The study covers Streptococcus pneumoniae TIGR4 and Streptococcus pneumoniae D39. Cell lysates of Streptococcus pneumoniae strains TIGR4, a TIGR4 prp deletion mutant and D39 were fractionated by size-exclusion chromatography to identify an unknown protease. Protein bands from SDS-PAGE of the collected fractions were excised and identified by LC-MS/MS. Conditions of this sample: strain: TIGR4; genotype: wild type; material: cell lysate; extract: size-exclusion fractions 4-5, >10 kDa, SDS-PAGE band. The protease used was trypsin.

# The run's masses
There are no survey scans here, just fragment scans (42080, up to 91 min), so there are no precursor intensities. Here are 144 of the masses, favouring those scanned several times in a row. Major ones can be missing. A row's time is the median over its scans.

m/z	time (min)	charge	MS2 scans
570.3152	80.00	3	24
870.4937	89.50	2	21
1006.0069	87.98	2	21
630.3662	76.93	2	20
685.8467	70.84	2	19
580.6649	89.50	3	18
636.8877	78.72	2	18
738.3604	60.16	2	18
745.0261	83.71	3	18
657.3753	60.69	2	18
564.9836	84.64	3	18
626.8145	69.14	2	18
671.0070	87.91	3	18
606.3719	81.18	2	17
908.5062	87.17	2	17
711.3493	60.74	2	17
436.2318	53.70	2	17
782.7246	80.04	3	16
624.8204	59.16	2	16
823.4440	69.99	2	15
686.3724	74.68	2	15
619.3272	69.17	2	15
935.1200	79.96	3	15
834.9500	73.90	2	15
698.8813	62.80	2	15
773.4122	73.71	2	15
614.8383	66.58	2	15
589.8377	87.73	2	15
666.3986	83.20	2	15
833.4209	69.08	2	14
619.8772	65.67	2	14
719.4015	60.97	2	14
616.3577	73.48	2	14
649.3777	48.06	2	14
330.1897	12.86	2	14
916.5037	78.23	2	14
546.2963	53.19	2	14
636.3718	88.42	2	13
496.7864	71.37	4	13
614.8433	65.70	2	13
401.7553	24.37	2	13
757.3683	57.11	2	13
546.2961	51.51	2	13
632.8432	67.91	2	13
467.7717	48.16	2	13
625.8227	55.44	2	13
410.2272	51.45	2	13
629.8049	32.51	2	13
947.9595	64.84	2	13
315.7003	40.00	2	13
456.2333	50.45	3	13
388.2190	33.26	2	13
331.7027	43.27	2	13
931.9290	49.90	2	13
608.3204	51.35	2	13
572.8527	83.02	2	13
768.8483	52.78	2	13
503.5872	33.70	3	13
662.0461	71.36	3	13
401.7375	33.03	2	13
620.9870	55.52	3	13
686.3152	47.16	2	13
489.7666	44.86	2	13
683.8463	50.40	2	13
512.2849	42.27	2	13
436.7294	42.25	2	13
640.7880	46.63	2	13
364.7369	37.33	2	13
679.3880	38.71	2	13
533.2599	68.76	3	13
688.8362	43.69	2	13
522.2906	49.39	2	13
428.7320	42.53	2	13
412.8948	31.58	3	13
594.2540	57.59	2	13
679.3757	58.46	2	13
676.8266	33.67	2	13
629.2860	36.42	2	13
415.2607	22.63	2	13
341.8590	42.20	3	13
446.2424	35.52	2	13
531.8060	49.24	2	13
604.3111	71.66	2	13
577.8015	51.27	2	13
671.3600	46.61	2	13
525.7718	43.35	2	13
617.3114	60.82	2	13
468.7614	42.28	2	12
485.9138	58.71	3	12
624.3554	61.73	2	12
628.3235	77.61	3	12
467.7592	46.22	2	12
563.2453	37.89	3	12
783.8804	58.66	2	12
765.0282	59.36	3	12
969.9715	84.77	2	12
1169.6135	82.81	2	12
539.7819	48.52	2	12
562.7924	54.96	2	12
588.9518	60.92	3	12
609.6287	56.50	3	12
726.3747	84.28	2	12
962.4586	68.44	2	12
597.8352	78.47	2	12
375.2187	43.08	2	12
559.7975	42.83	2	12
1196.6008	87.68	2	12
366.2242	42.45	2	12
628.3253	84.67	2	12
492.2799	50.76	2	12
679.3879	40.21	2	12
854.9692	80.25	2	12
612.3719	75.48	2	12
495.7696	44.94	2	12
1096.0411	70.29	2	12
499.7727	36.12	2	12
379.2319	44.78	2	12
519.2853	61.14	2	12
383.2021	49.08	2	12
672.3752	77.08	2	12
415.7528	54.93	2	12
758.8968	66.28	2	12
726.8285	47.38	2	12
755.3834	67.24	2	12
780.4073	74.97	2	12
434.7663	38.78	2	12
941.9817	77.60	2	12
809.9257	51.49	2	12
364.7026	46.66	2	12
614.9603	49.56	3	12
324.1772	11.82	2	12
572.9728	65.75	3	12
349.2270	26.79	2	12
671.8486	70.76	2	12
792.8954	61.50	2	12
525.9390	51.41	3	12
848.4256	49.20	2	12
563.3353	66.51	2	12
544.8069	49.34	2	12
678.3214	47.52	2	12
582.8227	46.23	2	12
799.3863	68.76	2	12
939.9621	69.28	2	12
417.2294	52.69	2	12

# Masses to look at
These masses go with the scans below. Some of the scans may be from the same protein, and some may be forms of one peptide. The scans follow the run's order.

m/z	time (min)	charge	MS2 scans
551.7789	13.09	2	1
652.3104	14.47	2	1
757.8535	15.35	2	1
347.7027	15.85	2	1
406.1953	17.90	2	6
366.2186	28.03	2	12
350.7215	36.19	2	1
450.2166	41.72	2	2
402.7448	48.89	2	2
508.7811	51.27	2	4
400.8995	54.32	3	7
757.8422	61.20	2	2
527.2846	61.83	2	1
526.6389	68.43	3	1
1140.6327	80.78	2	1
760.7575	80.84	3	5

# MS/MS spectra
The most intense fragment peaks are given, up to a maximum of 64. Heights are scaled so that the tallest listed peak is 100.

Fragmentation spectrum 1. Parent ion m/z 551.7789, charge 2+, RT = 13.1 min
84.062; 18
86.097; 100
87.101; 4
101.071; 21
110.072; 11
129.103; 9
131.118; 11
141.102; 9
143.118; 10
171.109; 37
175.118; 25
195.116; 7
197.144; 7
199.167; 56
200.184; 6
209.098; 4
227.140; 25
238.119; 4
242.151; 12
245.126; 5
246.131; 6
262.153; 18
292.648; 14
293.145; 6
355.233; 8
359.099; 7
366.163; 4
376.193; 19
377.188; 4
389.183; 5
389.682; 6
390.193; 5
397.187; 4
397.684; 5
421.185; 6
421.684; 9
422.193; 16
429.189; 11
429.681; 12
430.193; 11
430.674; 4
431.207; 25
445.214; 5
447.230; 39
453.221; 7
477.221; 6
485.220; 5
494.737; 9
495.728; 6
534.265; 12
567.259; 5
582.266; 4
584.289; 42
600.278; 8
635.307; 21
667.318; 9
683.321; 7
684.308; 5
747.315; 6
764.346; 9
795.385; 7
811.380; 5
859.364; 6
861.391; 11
Interpretation: VAAPETGSTNR
Match probability: 99%
Source protein: Endo-alpha-N-acetylgalactosaminidase (SP_0368, Q2MGH6) (or a close relative)
Assignments: a2 143.12, b2 171.11, y1 175.12, b3 242.15, y8-H2O 2+ 422.19, y8 2+ 431.21, y5 534.27, y6 635.31, y7-NH3 747.32, y7 764.35, y8 861.39

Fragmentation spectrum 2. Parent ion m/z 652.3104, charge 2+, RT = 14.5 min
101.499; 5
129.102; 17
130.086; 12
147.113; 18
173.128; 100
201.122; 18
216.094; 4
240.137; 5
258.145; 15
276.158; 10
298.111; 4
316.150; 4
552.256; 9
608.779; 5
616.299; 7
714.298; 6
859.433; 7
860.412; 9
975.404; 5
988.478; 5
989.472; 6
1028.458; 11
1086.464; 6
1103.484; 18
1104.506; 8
Interpretation: SIMNNPQGWEK
Match probability: 90%
Source protein: Endo-alpha-N-acetylgalactosaminidase (SP_0368, Q2MGH6)
Assignments: y1-H2O 129.10, y1-NH3 130.09, y1 147.11, a2 173.13, b2 201.12, y2-H2O 258.15, y2 276.16, y9 2+ 552.26, b9 1028.46, y9-NH3 1086.46, y9 1103.48

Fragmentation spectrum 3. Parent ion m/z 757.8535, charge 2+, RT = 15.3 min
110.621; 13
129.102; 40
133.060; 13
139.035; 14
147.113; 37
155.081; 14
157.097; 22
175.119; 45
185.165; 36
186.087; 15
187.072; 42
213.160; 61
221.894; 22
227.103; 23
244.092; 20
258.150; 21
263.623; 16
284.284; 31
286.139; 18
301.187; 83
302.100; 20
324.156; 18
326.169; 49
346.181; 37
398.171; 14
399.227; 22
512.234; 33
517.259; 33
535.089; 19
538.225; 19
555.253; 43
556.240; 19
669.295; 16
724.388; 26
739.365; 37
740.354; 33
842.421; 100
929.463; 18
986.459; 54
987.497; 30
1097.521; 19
Interpretation: VGEDQGSPEVTDGPK
Match probability: 99%
Source protein: Endo-alpha-N-acetylgalactosaminidase (SP_0368, Q2MGH6) (or a close relative)
Assignments: a2 129.10, y1 147.11, b2 157.10, b3 286.14, y3 301.19, internal-GED 302.10, internal-PEV 326.17, y5 517.26, y8 842.42, y9 929.46, y11-NH3 1097.52

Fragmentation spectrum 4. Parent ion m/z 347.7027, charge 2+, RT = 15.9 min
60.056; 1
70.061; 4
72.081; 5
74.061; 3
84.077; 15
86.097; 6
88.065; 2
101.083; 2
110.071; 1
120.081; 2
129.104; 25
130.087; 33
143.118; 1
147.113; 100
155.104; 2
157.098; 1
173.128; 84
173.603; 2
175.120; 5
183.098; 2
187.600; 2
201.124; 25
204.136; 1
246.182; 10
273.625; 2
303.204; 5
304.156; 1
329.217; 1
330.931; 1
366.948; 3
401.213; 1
Interpretation: no confident match

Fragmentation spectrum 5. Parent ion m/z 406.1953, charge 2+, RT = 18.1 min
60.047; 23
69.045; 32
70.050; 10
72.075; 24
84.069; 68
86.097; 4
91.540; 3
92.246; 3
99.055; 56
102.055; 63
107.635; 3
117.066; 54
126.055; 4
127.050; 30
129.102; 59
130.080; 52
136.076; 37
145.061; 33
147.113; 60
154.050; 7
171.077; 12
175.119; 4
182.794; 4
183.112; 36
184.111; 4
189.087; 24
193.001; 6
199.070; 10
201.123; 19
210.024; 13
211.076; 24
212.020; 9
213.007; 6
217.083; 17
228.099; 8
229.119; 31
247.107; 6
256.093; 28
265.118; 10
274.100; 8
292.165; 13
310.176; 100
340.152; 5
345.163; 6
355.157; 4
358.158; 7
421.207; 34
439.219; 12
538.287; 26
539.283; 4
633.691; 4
Interpretation: GSEVEYK
Match probability: 98%
Source protein: Large ribosomal subunit protein uL10 (rplJ, Q04JZ3)
Assignments: Imm-E 102.06, a2 117.07, b2-H2O 127.05, y1-H2O 129.10, Imm-Y 136.08, b2 145.06, y1 147.11, b3-H2O 256.09, b3 274.10, y2-H2O 292.17, y2 310.18, internal-EVE-H2O 340.15, internal-EVE 358.16, y3-H2O 421.21, y3 439.22, y4 538.29

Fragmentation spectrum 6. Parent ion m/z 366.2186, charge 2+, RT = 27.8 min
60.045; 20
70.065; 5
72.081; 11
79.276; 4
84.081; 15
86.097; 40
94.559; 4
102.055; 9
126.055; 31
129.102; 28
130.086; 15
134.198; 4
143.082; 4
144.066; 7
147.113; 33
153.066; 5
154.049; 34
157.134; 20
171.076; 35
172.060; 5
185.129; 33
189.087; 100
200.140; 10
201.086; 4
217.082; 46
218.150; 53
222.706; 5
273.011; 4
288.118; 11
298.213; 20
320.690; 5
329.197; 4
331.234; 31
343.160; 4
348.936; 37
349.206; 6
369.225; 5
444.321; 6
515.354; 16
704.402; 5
Interpretation: SEAIIAK
Match probability: 99%
Source protein: Large ribosomal subunit protein uL10 (rplJ, Q04JZ3)
Assignments: a1 60.05, Imm-K-NH3 84.08, Imm-L/I 86.10, Imm-E 102.06, y1-H2O 129.10, y1-NH3 130.09, y1 147.11, internal-AI-CO 157.13, internal-AI 185.13, a2 189.09, y2-H2O 200.14, internal-EA 201.09, b2 217.08, y2 218.15, b3 288.12, internal-AII 298.21, y3 331.23, y4 444.32, y5 515.35

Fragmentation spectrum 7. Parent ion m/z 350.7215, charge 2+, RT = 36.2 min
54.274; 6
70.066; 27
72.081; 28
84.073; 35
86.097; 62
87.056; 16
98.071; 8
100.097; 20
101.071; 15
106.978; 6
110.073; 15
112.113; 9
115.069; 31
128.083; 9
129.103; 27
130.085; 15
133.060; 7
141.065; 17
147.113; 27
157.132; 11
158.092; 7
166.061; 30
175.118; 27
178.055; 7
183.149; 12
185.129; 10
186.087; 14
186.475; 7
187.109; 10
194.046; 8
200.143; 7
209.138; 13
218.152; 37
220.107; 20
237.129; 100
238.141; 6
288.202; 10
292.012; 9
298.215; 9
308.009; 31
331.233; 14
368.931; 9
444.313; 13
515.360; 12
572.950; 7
Interpretation: GGAALIAK
Match probability: 99%
Source protein: 1-acyl-sn-glycerol-3-phosphate acyltransferase (plsC, Q8DNY1)
Assignments: Imm-L/I 86.10, a2 87.06, y1-H2O 129.10, y1-NH3 130.09, y1 147.11, a3 158.09, b3 186.09, y2 218.15, y3 331.23, y4 444.31, y5 515.36

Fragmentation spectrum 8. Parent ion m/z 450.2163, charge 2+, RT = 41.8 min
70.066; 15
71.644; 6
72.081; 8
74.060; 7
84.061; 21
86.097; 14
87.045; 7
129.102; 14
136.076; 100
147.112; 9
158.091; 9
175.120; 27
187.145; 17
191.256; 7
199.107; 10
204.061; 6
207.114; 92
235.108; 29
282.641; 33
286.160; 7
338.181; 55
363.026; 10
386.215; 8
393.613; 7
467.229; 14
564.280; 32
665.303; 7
Interpretation: AYTPEYR
Match probability: 99%
Source protein: Purine nucleoside phosphorylase (SPD_0726, A0A0H2ZMH6)
Assignments: Imm-P 70.07, Imm-T 74.06, Imm-Y 136.08, y1-NH3 158.09, y1 175.12, internal-TP 199.11, a2 207.11, b2 235.11, y4 2+ 282.64, y2 338.18, y3 467.23, y4 564.28

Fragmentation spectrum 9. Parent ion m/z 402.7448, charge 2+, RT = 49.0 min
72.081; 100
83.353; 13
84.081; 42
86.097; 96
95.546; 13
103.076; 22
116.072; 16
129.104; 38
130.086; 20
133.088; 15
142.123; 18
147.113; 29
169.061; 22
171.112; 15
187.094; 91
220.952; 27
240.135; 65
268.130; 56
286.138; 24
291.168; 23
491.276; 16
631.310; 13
Interpretation: not identified

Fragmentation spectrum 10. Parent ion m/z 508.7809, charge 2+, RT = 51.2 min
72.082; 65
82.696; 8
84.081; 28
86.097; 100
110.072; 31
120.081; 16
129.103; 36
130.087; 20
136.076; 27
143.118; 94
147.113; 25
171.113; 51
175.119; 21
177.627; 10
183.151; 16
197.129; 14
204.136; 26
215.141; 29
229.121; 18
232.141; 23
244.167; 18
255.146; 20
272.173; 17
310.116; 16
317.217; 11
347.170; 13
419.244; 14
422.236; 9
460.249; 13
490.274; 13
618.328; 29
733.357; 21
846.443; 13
Interpretation: AVIDQAFPR
Match probability: 99%
Source protein: Endo-alpha-N-acetylgalactosaminidase (SP_0368, Q2MGH6) (or a close relative)
Assignments: Imm-V 72.08, Imm-L/I 86.10, Imm-F 120.08, a2 143.12, b2 171.11, y1 175.12, y2-NH3 255.15, y2 272.17, internal-QAF 347.17, y3 419.24, y4 490.27, y5 618.33, y6 733.36, y7 846.44

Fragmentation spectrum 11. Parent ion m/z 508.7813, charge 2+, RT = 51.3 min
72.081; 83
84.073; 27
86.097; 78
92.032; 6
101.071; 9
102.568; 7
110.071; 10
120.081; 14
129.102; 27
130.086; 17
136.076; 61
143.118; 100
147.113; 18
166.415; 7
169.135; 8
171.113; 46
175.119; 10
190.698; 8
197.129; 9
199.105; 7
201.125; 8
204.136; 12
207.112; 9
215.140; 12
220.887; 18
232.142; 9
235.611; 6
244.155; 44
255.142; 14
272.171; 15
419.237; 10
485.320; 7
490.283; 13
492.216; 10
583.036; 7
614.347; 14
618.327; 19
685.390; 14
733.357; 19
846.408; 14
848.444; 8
The same precursor as scan 10 and at about the same time. Recurring here: that scan's b2, y1, y2, y3, y4, y5 and y6.
Interpretation: AVIDQAFPR
Match probability: 99%
Source protein: Endo-alpha-N-acetylgalactosaminidase (SP_0368, Q2MGH6) (or a close relative)
Assignments: Imm-V 72.08, Imm-L/I 86.10, Imm-Q 101.07, Imm-F 120.08, a2 143.12, b2 171.11, y1 175.12, y2-NH3 255.14, y2 272.17, y3 419.24, y4 490.28, y5 618.33, y6 733.36

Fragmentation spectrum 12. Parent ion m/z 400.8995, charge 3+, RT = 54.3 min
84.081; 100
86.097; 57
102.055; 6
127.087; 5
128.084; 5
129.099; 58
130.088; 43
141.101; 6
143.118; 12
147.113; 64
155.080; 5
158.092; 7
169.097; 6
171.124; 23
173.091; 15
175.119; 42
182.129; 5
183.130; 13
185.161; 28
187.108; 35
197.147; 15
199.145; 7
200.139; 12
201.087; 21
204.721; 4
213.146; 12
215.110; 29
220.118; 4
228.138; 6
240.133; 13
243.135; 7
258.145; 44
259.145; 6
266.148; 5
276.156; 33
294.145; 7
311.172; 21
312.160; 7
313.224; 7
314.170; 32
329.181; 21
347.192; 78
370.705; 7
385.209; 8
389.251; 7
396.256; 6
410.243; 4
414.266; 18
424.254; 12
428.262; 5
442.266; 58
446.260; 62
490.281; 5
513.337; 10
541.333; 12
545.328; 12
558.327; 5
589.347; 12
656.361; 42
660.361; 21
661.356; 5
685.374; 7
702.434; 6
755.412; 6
Interpretation: KAELVDVVAEK
Match probability: 99%
Source protein: Large ribosomal subunit protein uL10 (rplJ, Q04JZ3)
Assignments: Imm-K-NH3 84.08, Imm-L/I 86.10, Imm-E 102.06, y1-NH3 130.09, y1 147.11, internal-AE-CO 173.09, b2-H2O 182.13, internal-VV 199.15, b2 200.14, internal-AE 201.09, internal-EL 243.14, y2-H2O 258.15, y2 276.16, b3-H2O 311.17, internal-AEL 314.17, b3 329.18, y3 347.19, internal-DVVA 385.21, b4-H2O 424.25, b4 442.27, y4 446.26, a5 513.34, b5 541.33, y5 545.33, b6 656.36, y6 660.36

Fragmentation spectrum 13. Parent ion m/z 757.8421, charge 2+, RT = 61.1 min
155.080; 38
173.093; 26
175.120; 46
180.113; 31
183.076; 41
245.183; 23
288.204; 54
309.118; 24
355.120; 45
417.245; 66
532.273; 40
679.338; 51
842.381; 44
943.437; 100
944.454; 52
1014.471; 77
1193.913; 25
Interpretation: EAGDQATYFDEIR
Match probability: 99%
Source protein: Endo-alpha-N-acetylgalactosaminidase (SP_0368, Q2MGH6)
Assignments: a2 173.09, y1 175.12, b2-H2O 183.08, y2 288.20, b4-H2O 355.12, y3 417.25, y4 532.27, y5 679.34, y7 943.44, y8 1014.47

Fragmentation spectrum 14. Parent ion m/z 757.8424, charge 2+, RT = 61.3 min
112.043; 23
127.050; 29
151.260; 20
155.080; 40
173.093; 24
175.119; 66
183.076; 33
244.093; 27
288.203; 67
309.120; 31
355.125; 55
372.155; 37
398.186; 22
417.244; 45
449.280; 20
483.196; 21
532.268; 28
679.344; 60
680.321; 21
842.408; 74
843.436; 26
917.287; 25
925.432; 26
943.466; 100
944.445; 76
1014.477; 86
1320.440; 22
The same precursor as scan 13 and at about the same time. Recurring here: that scan's y1, y2, y3, y4, y5 and y8.
Interpretation: EAGDQATYFDEIR
Match probability: 99%
Source protein: Endo-alpha-N-acetylgalactosaminidase (SP_0368, Q2MGH6)
Assignments: a2 173.09, y1 175.12, b2-H2O 183.08, internal-DQ 244.09, y2 288.20, b4-H2O 355.13, y3 417.24, y4 532.27, y5 679.34, y6 842.41, y7-H2O 925.43, y7 943.47, y8 1014.48

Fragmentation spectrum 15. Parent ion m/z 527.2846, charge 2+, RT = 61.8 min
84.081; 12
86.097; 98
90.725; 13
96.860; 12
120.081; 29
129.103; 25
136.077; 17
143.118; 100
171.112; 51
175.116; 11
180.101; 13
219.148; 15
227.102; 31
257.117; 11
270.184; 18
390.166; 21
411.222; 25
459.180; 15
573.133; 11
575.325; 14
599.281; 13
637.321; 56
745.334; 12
Interpretation: GIVFPEYTK
Match probability: 98%
Source protein: Endo-alpha-N-acetylgalactosaminidase (SP_0368, Q2MGH6) (or a close relative)
Assignments: Imm-K-NH3 84.08, Imm-L/I 86.10, Imm-F 120.08, y1-H2O 129.10, Imm-Y 136.08, a2 143.12, b2 171.11, internal-PE 227.10, b3 270.18, internal-PEY 390.17, y3 411.22, y5 637.32

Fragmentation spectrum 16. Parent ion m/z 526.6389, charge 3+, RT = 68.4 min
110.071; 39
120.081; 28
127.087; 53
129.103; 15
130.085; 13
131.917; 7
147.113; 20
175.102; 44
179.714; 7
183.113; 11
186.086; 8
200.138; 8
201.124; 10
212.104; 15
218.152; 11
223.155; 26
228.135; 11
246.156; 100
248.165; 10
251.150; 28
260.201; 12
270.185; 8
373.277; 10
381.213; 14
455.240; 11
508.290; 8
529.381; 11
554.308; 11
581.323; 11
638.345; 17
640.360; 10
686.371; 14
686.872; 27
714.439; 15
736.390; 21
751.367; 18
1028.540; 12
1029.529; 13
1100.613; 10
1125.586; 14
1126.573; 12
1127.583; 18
Interpretation: INLHTDGLGQGVLLK
Match probability: 99%
Source protein: Endo-alpha-N-acetylgalactosaminidase (SP_0368, Q2MGH6) (or a close relative)
Assignments: Imm-H 110.07, y1-NH3 130.09, y1 147.11, a2 200.14, b2 228.14, y2 260.20, y3 373.28, y7 714.44, b7 751.37, y11 1100.61

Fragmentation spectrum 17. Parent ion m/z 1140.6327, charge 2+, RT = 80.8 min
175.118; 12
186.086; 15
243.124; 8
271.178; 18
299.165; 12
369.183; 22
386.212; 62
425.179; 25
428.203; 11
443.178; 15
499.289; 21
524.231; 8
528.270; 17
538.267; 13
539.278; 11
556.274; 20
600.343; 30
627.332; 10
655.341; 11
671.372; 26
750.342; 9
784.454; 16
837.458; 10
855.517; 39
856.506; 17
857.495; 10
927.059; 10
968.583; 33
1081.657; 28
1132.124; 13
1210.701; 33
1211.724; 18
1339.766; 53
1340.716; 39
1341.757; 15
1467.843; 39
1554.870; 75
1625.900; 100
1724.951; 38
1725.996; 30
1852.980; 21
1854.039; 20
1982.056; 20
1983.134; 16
Interpretation: GGAIEGAVASKEEILALATLPNR
Match probability: 99%
Source protein: Large ribosomal subunit protein uL10 (rplJ, Q04JZ3)
Assignments: y1 175.12, b3 186.09, b4 299.17, y3-NH3 369.18, y3 386.21, b5 428.20, y4 499.29, a7 528.27, b7-H2O 538.27, b7 556.27, y5 600.34, b8 655.34, y6 671.37, y7 784.45, y8 855.52, y9 968.58, y10 1081.66, parent-NH3 2+ 1132.12, y11 1210.70, y12 1339.77, y13 1467.84, y14 1554.87, y15 1625.90, y16 1724.95, y19 1982.06

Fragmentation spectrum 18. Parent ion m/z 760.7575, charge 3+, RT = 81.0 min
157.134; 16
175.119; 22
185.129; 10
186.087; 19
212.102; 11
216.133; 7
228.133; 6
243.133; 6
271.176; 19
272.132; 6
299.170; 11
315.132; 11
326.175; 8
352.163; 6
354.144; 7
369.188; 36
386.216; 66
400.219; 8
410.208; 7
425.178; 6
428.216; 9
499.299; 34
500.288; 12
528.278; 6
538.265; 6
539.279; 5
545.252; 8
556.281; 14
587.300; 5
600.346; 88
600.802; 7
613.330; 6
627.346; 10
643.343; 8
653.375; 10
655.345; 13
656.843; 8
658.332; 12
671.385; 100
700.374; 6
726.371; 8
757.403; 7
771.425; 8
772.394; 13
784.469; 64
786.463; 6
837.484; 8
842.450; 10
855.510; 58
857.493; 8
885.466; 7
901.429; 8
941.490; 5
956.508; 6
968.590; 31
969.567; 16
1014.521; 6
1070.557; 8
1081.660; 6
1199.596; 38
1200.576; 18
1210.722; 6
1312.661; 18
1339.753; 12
The same neutral mass as scan 17, at another charge and at about the same time. Recurring here: that scan's y5, y6, y7, y8, y9, y10, y11 and y12.
Interpretation: GGAIEGAVASKEEILALATLPNR
Match probability: 99%
Source protein: Large ribosomal subunit protein uL10 (rplJ, Q04JZ3)
Assignments: internal-AI-CO 157.13, y1 175.12, internal-AI 185.13, b3 186.09, internal-PN 212.10, internal-SK 216.13, internal-GAV 228.13, internal-IE 243.13, a4 271.18, y2-NH3 272.13, b4 299.17, y3-NH3 369.19, y3 386.22, a5 400.22, b5-H2O 410.21, b5 428.22, y4 499.30, a7 528.28, b7-H2O 538.27, b7 556.28, y5 600.35, a8 627.35, y6-H2O 653.38, b8 655.35, b14 2+ 656.84, y6 671.39, b9 726.37, y7 784.47, y8-H2O 837.48, y8 855.51, b11 941.49, y9 968.59, b12 1070.56, y10 1081.66, b13 1199.60, y11 1210.72, b14 1312.66, y12 1339.75

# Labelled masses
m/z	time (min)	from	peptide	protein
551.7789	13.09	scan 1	VAAPETGSTNR	SP_0368 (or a close relative)
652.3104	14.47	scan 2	SIMNNPQGWEK	SP_0368
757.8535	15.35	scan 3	VGEDQGSPEVTDGPK	SP_0368 (or a close relative)
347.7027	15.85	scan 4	not assigned	-
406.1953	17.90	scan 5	GSEVEYK	rplJ
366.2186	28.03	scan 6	SEAIIAK	rplJ
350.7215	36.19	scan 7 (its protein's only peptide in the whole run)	GGAALIAK	plsC (rests on one peptide)
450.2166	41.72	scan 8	AYTPEYR	Purine nucleoside phosphorylase (A0A0H2ZMH6)
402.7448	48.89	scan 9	not assigned	-
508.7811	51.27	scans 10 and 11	AVIDQAFPR	SP_0368 (or a close relative)
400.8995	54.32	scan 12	KAELVDVVAEK	rplJ
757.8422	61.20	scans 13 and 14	EAGDQATYFDEIR	SP_0368
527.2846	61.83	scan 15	GIVFPEYTK	SP_0368 (or a close relative)
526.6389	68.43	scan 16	INLHTDGLGQGVLLK	SP_0368 (or a close relative)
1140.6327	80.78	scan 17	GGAIEGAVASKEEILALATLPNR	rplJ
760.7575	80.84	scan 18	GGAIEGAVASKEEILALATLPNR	rplJ

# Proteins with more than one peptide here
- Scans 1, 2, 3, 10, 11, 13, 14, 15 and 16: 7 peptides of Endo-alpha-N-acetylgalactosaminidase (SP_0368, Q2MGH6). These scans cover residues 73-87, 235-245, 341-349, 557-565, 595-605, 636-650 and 1198-1210 of its 1767 residues. 5 of the peptides could also come from a close relative.
- Scans 5, 6, 12, 17 and 18: 4 peptides of Large ribosomal subunit protein uL10 (rplJ, Q04JZ3). These scans cover residues 2-19, 48-54 and 111-133 of its 166 residues.